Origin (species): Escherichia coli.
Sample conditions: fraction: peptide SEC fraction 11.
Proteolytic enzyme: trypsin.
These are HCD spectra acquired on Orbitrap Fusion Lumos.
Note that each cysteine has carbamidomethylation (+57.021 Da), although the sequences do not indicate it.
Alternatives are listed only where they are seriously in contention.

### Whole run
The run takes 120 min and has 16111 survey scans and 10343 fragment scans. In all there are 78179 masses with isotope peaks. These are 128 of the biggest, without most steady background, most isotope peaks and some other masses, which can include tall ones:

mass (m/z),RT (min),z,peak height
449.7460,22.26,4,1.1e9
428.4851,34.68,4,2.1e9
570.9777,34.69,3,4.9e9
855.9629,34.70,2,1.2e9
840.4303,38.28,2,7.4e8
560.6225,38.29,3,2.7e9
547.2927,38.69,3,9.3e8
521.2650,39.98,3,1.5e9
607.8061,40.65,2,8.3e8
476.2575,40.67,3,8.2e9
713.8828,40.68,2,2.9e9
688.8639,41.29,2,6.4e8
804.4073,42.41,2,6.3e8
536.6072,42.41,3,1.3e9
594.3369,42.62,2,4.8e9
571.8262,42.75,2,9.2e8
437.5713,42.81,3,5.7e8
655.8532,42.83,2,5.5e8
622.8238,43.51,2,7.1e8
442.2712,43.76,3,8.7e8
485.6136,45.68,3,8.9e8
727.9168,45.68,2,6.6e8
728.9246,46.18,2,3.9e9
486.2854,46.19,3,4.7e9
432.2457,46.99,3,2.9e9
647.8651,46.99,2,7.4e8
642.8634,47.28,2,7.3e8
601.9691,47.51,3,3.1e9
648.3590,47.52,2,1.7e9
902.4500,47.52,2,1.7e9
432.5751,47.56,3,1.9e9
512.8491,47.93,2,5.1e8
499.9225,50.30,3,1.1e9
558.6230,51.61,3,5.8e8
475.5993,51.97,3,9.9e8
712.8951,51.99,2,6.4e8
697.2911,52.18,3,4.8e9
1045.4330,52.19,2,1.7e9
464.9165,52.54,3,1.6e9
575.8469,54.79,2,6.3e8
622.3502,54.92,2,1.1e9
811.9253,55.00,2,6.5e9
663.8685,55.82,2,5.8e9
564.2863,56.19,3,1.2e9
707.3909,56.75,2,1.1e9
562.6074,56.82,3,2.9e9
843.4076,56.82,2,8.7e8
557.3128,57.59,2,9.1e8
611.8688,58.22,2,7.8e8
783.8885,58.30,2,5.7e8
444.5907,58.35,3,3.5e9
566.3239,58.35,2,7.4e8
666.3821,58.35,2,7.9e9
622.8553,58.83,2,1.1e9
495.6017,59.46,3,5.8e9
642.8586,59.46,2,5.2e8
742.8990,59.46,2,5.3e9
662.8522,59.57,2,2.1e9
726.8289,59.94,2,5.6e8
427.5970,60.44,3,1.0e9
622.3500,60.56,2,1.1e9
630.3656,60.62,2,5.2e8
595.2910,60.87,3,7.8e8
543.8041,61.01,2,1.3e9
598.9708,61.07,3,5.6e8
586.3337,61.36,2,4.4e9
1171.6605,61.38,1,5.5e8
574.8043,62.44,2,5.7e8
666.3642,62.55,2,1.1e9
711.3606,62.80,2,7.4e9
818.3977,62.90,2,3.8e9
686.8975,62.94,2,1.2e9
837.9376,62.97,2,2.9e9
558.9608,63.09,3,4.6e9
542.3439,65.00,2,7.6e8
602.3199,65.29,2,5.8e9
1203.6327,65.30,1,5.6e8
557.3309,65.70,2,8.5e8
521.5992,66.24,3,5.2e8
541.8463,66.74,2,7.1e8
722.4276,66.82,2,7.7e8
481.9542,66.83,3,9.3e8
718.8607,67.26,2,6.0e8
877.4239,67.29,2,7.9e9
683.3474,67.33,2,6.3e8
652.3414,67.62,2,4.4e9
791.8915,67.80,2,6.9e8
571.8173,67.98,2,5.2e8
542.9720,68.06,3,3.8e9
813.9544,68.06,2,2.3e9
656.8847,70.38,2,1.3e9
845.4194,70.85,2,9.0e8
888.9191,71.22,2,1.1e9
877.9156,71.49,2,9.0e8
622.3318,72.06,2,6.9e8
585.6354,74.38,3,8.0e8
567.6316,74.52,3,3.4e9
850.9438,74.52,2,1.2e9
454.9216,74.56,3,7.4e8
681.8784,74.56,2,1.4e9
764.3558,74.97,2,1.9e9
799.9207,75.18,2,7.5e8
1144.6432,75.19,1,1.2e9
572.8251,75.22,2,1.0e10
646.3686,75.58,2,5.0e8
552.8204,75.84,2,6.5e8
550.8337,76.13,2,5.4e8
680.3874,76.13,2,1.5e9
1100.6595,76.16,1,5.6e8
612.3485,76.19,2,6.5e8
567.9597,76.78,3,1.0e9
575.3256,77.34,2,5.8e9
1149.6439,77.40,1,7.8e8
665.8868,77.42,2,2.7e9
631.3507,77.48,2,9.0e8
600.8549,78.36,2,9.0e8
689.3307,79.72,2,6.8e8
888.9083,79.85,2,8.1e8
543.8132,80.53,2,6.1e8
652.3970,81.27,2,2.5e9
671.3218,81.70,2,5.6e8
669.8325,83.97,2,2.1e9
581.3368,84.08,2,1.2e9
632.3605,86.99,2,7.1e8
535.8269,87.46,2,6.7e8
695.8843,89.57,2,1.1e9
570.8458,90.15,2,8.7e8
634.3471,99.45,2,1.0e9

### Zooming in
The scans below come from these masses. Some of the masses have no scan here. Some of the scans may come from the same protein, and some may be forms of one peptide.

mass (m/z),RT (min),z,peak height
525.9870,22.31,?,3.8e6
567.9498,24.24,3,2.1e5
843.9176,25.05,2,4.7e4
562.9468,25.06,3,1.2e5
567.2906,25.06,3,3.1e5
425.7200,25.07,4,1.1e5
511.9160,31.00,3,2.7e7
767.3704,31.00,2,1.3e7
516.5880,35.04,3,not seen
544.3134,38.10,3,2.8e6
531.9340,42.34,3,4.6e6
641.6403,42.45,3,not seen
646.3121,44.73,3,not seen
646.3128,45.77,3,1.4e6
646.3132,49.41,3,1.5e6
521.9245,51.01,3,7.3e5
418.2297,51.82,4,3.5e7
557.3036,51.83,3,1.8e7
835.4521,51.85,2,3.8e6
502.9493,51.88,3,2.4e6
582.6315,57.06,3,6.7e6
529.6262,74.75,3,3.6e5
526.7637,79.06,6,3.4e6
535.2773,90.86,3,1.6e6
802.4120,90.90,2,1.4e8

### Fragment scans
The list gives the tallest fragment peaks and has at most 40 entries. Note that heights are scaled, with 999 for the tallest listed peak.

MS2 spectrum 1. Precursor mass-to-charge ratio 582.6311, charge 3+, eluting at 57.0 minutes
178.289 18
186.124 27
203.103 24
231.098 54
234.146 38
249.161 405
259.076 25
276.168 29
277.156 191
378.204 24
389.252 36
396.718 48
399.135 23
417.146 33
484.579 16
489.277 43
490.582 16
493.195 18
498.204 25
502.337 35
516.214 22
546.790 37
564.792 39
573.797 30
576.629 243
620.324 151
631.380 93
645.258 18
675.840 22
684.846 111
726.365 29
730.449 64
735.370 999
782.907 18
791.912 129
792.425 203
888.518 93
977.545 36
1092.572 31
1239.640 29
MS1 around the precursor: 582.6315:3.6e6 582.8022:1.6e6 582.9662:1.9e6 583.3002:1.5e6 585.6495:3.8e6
Marked peaks: 234.146 = y2 +SK | 792.425 = y7 | 396.718 = y7²⁺ | 977.545 = y9 +GK | 489.277 = y9²⁺ | 1092.572 = y10 +D | 546.790 = y10²⁺ | 1239.640 = y11 +F | 620.324 = y11²⁺ | 684.846 = y12²⁺ +E | 735.370 = y13²⁺ +T | 490.582 = y13³⁺ | 791.912 = y14²⁺ +L | 277.156 = b2 +YL | 378.204 = b3 +T | 675.840 = y12-H2O²⁺ | 726.365 = y13-H2O²⁺ | 782.907 = y14-H2O²⁺ | 249.161 = a2 | 576.629 = parent-H2O³⁺ | 186.124 = internal-GK | 203.103 = internal-TE-CO | 231.098 = internal-TE | 493.195 = internal-TEFD
Call: YLTEFDGKPFQSVSK
Match confidence: firm
Source protein: Chaperone protein HtpG (htpG, P0A6Z5)

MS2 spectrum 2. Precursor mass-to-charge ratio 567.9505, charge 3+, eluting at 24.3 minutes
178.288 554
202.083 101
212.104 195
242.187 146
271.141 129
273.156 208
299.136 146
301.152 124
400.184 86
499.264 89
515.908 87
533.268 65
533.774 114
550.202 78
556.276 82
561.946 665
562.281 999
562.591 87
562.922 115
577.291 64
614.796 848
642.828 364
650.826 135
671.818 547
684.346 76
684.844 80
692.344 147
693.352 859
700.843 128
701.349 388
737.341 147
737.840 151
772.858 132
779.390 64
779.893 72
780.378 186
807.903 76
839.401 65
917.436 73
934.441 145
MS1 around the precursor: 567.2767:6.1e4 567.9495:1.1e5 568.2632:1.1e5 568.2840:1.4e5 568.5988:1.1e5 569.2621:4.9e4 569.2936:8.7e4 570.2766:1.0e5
Marked peaks: no assignments
Call: none found

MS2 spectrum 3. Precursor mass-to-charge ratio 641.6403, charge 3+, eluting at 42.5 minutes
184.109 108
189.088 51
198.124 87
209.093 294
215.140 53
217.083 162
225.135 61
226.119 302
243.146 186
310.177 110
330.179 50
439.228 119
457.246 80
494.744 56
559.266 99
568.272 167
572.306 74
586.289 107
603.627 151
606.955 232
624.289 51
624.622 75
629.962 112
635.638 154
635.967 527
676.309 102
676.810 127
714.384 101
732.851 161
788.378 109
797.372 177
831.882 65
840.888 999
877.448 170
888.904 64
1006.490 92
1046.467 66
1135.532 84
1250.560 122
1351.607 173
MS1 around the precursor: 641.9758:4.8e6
Marked peaks: 310.177 = y2 +YK | 457.246 = y3 +F | 586.289 = y4 +E | 714.384 = y5 +K | 877.448 = y6 +Y | 439.228 = y6²⁺ | 1006.490 = y7 +E | 1135.532 = y8 +E | 568.272 = y8²⁺ | 1250.560 = y9 +D | 1351.607 = y10 +T | 676.309 = y10²⁺ | 732.851 = y11²⁺ +I | 797.372 = y12²⁺ +E | 840.888 = y13²⁺ +S | 603.627 = y14³⁺ +K | 243.146 = b2 +NK | 330.179 = b3 +S | 572.306 = b5 +EI | 788.378 = b7 +TD | 1046.467 = b9 +EE | 888.904 = b14²⁺ | 494.744 = y7-H2O²⁺ | 559.266 = y8-H2O²⁺ | 831.882 = y13-H2O²⁺ | 225.135 = b2-H2O | 226.119 = b2-NH3 | 635.638 = parent-H2O³⁺ | 635.967 = parent-NH3³⁺ | 189.088 = internal-SE-CO | 215.140 = internal-IT | 217.083 = internal-SE | 676.810 = y10²⁺ 13C
Call: NKSEITDEEYKEFYK
Match confidence: firm
Source protein: Chaperone protein HtpG (htpG, P0A6Z5)

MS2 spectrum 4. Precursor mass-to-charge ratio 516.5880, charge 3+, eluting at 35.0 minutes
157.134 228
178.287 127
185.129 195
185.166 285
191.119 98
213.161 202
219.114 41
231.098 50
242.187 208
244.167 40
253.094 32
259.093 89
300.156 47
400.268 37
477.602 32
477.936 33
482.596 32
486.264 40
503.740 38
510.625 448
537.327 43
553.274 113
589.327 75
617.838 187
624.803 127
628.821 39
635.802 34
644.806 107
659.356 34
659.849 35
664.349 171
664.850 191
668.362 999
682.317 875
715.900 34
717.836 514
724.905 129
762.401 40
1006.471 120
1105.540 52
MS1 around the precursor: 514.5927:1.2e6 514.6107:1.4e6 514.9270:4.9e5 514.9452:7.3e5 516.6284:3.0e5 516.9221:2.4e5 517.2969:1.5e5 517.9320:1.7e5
Marked peaks: 762.401 = y7 | 1006.471 = y9 +DE | 503.740 = y9²⁺ | 1105.540 = y10 +V | 553.274 = y10²⁺ | 624.803 = y11²⁺ +E(me) | 682.317 = y12²⁺ +D | 717.836 = y13²⁺ +A | 185.129 = b2 +LA | 300.156 = b3 +D | 157.134 = a2
Call: LADE(me)VDESAKEAEK
Match confidence: tentative
Source protein: Chaperone protein HtpG (htpG, P0A6Z5), if the peptide is right

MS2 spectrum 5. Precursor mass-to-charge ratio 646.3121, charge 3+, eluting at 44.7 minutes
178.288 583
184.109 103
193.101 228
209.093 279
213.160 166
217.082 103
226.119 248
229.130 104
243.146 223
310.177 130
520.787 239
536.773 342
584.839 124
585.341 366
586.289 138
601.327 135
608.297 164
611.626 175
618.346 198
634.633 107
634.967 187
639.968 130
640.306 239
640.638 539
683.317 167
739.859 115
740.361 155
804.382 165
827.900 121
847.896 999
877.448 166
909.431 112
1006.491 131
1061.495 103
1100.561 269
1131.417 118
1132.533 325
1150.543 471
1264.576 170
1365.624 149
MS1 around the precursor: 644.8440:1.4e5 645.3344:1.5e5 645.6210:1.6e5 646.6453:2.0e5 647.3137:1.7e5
Marked peaks: no assignments
Call: not identified

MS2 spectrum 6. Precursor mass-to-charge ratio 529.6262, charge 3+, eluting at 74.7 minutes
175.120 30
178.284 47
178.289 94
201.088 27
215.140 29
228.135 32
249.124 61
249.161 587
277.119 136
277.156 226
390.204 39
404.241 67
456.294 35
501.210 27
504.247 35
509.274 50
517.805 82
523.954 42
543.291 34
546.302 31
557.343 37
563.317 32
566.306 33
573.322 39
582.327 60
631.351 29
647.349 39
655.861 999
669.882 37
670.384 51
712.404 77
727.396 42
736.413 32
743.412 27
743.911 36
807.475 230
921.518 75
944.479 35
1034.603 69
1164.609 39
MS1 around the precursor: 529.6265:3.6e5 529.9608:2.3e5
Marked peaks: 807.475 = y7 | 404.241 = y7²⁺ | 921.518 = y8 +N | 1034.603 = y9 +L | 517.805 = y9²⁺ | 582.327 = y10²⁺ +E | 655.861 = y11²⁺ +F | 712.404 = y12²⁺ +I | 277.156 = b2 +YI | 573.322 = y10-H2O²⁺ | 647.349 = y11-NH3²⁺ | 249.161 = a2 | 523.954 = parent-NH3³⁺ | 228.135 = internal-LN | 249.124 = internal-FE-CO | 277.119 = internal-FE | 390.204 = internal-IFE | 504.247 = internal-FELN
Call: YIFELNPDHVLVK
Match confidence: firm
Source protein: Chaperone protein HtpG (htpG, P0A6Z5)

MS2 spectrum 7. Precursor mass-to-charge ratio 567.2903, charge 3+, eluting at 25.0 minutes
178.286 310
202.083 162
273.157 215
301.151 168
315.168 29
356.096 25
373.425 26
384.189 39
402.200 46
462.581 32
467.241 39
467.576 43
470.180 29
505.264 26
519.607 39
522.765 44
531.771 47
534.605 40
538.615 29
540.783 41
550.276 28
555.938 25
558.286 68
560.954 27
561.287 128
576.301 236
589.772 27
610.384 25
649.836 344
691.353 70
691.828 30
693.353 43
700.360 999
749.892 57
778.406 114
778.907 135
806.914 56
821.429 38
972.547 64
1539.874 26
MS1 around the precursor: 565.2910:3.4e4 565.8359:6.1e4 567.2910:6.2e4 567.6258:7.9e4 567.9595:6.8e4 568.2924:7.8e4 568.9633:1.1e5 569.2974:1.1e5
Marked peaks: 505.264 = y8²⁺ | 540.783 = y9²⁺ +A | 576.301 = y10²⁺ +A | 649.836 = y11²⁺ +F | 700.360 = y12²⁺ +T | 749.892 = y13²⁺ +V | 778.406 = y14²⁺ +G | 806.914 = y15²⁺ +G | 202.083 = b3 +SGG | 301.151 = b4 +V | 402.200 = b5 +T | 384.189 = b5-H2O | 273.157 = a4 | 561.287 = parent-H2O³⁺ | 315.168 = internal-GGVT | 778.907 = y14²⁺ 13C
Call: SGGVTFAAR(me)PQDHSQK
Match confidence: tentative
Other possibilities: SGGVTFAARPQD(me)HSQK - speculative
Source protein: Large ribosomal subunit protein uL4 (rplD, P60725)

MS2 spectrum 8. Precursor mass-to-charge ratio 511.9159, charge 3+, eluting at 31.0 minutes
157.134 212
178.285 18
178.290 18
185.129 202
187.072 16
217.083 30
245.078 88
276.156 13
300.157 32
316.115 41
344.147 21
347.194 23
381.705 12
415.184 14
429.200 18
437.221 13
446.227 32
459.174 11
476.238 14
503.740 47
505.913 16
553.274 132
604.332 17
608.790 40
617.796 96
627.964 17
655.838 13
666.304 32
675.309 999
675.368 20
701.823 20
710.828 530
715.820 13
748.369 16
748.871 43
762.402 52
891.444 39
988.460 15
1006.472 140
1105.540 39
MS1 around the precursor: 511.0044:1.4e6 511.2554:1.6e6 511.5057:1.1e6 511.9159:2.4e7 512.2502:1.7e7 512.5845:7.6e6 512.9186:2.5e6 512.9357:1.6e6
Marked peaks: 276.156 = y2 +EK | 347.194 = y3 +A | 476.238 = y4 +E | 604.332 = y5 +K | 675.368 = y6 +A | 762.402 = y7 +S | 381.705 = y7²⁺ | 891.444 = y8 +E | 446.227 = y8²⁺ | 1006.472 = y9 +D | 503.740 = y9²⁺ | 1105.540 = y10 +V | 553.274 = y10²⁺ | 617.796 = y11²⁺ +E | 675.309 = y12²⁺ +D | 710.828 = y13²⁺ +A | 185.129 = b2 +LA | 300.157 = b3 +D | 429.200 = b4 +E | 437.221 = y8-H2O²⁺ | 988.460 = y9-H2O | 608.790 = y11-H2O²⁺ | 666.304 = y12-H2O²⁺ | 701.823 = y13-H2O²⁺ | 157.134 = a2 | 505.913 = parent-H2O³⁺ | 187.072 = internal-AD | 217.083 = internal-ES | 245.078 = internal-DE | 316.115 = internal-ADE | 344.147 = internal-DEV | 415.184 = internal-ADEV | 459.174 = internal-DEVD
Call: LADEVDESAKEAEK
Match confidence: firm
Source protein: Chaperone protein HtpG (htpG, P0A6Z5)

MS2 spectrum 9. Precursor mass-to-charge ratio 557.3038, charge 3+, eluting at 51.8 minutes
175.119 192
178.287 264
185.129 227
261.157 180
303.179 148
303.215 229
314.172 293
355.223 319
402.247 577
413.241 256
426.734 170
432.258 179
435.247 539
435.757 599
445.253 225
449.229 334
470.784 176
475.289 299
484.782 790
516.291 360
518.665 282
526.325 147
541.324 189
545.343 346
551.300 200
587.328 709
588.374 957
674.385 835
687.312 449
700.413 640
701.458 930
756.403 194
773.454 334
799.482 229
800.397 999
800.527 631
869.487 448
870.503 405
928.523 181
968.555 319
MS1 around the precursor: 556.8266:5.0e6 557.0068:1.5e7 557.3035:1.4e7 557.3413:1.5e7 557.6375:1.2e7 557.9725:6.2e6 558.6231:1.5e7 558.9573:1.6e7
Marked peaks: 175.119 = y1 +R | 303.215 = y2 +K | 432.258 = y3 +E | 545.343 = y4 +I | 674.385 = y5 +E | 773.454 = y6 +V | 870.503 = y7 +P | 435.757 = y7²⁺ | 687.312 = b6 | 800.397 = b7 +L | 449.229 = b8²⁺ +P | 551.300 = parent-H2O³⁺
Call: YSDHIALPVEIEKR
Match confidence: firm
Source protein: Chaperone protein HtpG (htpG, P0A6Z5)

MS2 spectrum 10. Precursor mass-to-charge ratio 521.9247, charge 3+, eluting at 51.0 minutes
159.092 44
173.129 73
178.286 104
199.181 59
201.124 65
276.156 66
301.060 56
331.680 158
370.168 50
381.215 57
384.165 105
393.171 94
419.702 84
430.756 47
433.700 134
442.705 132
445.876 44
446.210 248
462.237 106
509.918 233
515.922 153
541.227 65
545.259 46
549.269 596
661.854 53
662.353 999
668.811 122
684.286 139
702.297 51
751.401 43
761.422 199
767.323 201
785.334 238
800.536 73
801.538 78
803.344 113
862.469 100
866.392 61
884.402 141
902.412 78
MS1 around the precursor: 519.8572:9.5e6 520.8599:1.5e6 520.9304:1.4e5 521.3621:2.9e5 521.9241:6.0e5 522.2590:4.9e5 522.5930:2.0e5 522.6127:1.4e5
Marked peaks: 276.156 = y2 +EK | 462.237 = y3 +W | 549.269 = y4 +S | 662.353 = y5 +I | 331.680 = y5²⁺ | 761.422 = y6 +V | 381.215 = y6²⁺ | 862.469 = y7 +T | 702.297 = b6 | 803.344 = b7 +T | 902.412 = b8 +V | 541.227 = b5-H2O | 684.286 = b6-H2O | 785.334 = b7-H2O | 393.171 = b7-H2O²⁺ | 884.402 = b8-H2O | 442.705 = b8-H2O²⁺ | 515.922 = parent-H2O³⁺ | 173.129 = internal-TV-CO | 201.124 = internal-TV | 159.092 = Imm-W
Call: EEKDGE(me)TVISWEK
Match confidence: fair
Other possibilities: E(me)EKDGETVISWEK - speculative; EE(me)KDGETVISWEK - speculative
Source protein: Chaperone protein HtpG (htpG, P0A6Z5)

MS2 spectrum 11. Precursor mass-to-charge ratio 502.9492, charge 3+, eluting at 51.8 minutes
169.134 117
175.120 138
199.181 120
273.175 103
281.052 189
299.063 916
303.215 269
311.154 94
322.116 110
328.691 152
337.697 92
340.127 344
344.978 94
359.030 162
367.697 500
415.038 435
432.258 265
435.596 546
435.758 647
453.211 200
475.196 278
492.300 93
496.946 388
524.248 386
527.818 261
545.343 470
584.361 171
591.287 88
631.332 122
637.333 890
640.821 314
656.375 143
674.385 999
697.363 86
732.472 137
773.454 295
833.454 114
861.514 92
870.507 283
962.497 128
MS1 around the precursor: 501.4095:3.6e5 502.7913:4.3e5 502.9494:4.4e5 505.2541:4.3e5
Compared with scan 9, this peptide measures about 163.06 Da lighter. Shared peaks include scan 9's y1, y2, y3, y4, y5, y6, y7 and y7²⁺. Shifted by that mass, divided by the ion's charge: that scan's b6 to 524.248 (b5 here), b7 to 637.333 (b6 here), b8²⁺ to 367.697 (b7²⁺ here).
Marked peaks: 175.120 = y1 +R | 303.215 = y2 +K | 432.258 = y3 +E | 545.343 = y4 +I | 273.175 = y4²⁺ | 674.385 = y5 +E | 337.697 = y5²⁺ | 773.454 = y6 +V | 870.507 = y7 +P | 435.758 = y7²⁺ | 492.300 = y8²⁺ +L | 527.818 = y9²⁺ +A | 584.361 = y10²⁺ +I | 435.596 = y11³⁺ +H | 340.127 = b3 +SDH | 453.211 = b4 +I | 524.248 = b5 +A | 637.333 = b6 +L | 367.697 = b7²⁺ +P | 833.454 = b8 +V | 962.497 = b9 +E | 656.375 = y5-H2O | 328.691 = y5-H2O²⁺ | 322.116 = b3-H2O | 496.946 = parent-H2O³⁺
Call: SDHIALPVEIEKR
Match confidence: firm
Source protein: Chaperone protein HtpG (htpG, P0A6Z5)

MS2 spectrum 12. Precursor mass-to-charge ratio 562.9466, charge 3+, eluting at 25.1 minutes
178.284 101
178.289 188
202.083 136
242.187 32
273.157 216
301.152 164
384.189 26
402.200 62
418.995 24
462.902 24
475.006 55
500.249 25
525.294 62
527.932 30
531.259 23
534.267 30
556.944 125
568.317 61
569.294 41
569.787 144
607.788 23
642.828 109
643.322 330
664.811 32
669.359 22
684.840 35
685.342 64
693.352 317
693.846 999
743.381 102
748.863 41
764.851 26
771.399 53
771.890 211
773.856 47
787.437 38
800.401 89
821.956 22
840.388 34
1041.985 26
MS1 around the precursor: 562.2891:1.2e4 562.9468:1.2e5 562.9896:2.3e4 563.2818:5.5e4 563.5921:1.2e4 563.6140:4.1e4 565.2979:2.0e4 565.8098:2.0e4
Marked peaks: 500.249 = y4 | 840.388 = y7 +PQD | 534.267 = y9²⁺ +AR | 569.787 = y10²⁺ +A | 643.322 = y11²⁺ +F | 693.846 = y12²⁺ +T | 743.381 = y13²⁺ +V | 771.890 = y14²⁺ +G | 800.401 = y15²⁺ +G | 202.083 = b3 +SGG | 301.152 = b4 +V | 402.200 = b5 +T | 684.840 = y12-H2O²⁺ | 384.189 = b5-H2O | 531.259 = b6-H2O | 273.157 = a4 | 556.944 = parent-H2O³⁺
Call: SGGVTFAARPQDHSQ(deam)K
Match confidence: good
Source protein: Large ribosomal subunit protein uL4 (rplD, P60725)

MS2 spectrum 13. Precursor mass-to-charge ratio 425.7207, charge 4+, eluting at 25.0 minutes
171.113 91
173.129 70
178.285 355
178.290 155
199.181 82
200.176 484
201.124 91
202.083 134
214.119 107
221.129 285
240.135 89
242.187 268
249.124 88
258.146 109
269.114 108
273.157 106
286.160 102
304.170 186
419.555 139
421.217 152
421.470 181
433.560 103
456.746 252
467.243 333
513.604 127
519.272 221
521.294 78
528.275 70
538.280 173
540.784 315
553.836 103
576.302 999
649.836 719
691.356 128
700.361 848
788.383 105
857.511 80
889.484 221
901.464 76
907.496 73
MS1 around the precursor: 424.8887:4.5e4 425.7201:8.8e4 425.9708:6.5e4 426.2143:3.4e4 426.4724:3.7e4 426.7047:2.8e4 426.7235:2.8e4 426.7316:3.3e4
Marked peaks: no assignments
Call: unassigned

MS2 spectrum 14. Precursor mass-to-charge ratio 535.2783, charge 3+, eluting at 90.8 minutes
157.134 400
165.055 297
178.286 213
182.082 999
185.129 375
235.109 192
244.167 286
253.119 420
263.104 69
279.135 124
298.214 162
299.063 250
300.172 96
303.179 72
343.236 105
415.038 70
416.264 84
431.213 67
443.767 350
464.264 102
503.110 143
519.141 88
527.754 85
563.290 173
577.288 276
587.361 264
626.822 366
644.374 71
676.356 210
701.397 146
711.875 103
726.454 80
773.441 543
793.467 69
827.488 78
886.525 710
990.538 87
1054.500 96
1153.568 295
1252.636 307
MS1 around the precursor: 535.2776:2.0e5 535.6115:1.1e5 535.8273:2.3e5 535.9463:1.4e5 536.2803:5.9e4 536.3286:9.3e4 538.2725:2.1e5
Marked peaks: 182.082 = y1 +Y | 253.119 = y2 +A | 263.104 = b2 +DF | 1054.500 = b9 | 527.754 = b9²⁺ | 1153.568 = b10 +V | 577.288 = b10²⁺ | 1252.636 = b11 +V | 626.822 = b11²⁺ | 676.356 = b12²⁺ +V | 711.875 = b13²⁺ +A | 235.109 = a2 | 298.214 = internal-VVV | 464.264 = internal-VHQV
Call: DFNEALVHQVVVAY
Match confidence: good
Source protein: Large ribosomal subunit protein uL4 (rplD, P60725)

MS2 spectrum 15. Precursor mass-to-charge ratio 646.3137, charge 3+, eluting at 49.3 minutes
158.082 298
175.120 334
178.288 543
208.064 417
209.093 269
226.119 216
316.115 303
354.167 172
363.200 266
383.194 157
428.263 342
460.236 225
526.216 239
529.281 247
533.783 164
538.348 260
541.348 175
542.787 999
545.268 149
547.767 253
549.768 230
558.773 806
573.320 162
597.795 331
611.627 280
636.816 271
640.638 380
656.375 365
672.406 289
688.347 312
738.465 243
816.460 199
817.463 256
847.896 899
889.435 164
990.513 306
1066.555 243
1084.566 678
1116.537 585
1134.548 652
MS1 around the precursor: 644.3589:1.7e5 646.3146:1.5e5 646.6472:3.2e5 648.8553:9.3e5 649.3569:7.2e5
Marked peaks: 847.896 = y13²⁺ | 226.119 = b2-NH3 | 640.638 = parent-NH3³⁺
Call: NKSEITDEE(me)YKEFYK
Match confidence: speculative
Other possibilities: NKSE(me)ITDEEYKEFYK - speculative; NKSEITDE(me)EYKEFYK - speculative; NKSEITDEEYKE(me)FYK - speculative
Source protein: Chaperone protein HtpG (htpG, P0A6Z5), if the peptide is right

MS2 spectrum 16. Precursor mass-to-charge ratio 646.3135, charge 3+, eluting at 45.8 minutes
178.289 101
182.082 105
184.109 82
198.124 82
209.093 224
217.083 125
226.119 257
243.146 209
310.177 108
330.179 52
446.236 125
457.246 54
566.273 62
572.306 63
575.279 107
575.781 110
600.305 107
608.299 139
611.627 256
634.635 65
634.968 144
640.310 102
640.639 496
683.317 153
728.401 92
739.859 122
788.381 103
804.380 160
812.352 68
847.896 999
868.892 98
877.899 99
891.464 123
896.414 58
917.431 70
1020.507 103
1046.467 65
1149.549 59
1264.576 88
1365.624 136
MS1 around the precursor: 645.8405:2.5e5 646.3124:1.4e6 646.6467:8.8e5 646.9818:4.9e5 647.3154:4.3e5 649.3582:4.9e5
Compared with scan 3, the neutral mass is about 14.02 Da heavier. Recurring here: that scan's b2, b3, b5, b7, b9, y2 and y3. Shifted by that mass, divided by the ion's charge: scan 3's y4 to 600.305, y5 to 728.401, y6 to 891.464, y6²⁺ to 446.236, y7 to 1020.507.
Marked peaks: 310.177 = y2 +YK | 457.246 = y3 +F | 600.305 = y4 +E(me) | 728.401 = y5 +K | 891.464 = y6 +Y | 446.236 = y6²⁺ | 1020.507 = y7 +E | 1149.549 = y8 +E | 575.279 = y8²⁺ | 1264.576 = y9 +D | 1365.624 = y10 +T | 683.317 = y10²⁺ | 739.859 = y11²⁺ +I | 804.380 = y12²⁺ +E | 847.896 = y13²⁺ +S | 608.299 = y14³⁺ +K | 243.146 = b2 +NK | 330.179 = b3 +S | 572.306 = b5 +EI | 788.381 = b7 +TD | 917.431 = b8 +E | 1046.467 = b9 +E | 566.273 = y8-H2O²⁺ | 226.119 = b2-NH3 | 640.310 = parent-H2O³⁺ | 640.639 = parent-NH3³⁺ | 217.083 = internal-SE | 575.781 = y8²⁺ 13C
Call: NKSEITDEEYKE(me)FYK
Match confidence: good
Source protein: Chaperone protein HtpG (htpG, P0A6Z5)

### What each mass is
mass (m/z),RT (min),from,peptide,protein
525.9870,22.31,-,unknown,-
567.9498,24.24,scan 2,unknown,-
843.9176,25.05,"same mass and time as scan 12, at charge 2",SGGVTFAARPQDHSQ(deam)K,rplD
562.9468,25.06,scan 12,SGGVTFAARPQDHSQ(deam)K,rplD
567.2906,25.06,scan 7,SGGVTFAAR(me)PQDHSQK (site uncertain),rplD
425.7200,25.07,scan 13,unknown,-
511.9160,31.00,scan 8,LADEVDESAKEAEK,htpG
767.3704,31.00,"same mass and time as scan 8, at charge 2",LADEVDESAKEAEK,htpG
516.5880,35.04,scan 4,LADE(me)VDESAKEAEK (only a guess),"htpG, if the peptide is right"
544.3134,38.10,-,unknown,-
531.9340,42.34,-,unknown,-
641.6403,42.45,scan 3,NKSEITDEEYKEFYK,htpG
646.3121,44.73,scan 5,unknown,-
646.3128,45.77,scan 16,NKSEITDEEYKE(me)FYK,htpG
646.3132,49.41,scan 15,NKSEITDEE(me)YKEFYK (only a guess),"htpG, if the peptide is right"
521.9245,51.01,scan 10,EEKDGE(me)TVISWEK (site uncertain),htpG
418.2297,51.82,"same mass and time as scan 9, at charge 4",YSDHIALPVEIEKR,htpG
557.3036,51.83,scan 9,YSDHIALPVEIEKR,htpG
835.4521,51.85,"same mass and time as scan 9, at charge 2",YSDHIALPVEIEKR,htpG
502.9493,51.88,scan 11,SDHIALPVEIEKR,htpG
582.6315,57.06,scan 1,YLTEFDGKPFQSVSK,htpG
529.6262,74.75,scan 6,YIFELNPDHVLVK,htpG
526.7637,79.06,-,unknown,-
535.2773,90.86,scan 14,DFNEALVHQVVVAY,rplD
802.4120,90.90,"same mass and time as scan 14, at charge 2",DFNEALVHQVVVAY,rplD

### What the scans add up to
- Scans 1, 3, 6, 8, 9, 10, 11 and 16: 7 peptides of Chaperone protein HtpG (htpG, P0A6Z5). These scans cover residues 200-226, 237-251, 471-485, 493-506 and 566-578 of its 624 residues. Scans 4 and 15 may belong here too.
- Scans 7, 12 and 14: 2 peptides of Large ribosomal subunit protein uL4 (rplD, P60725). These scans cover residues 22-35 and 80-95 of its 201 residues.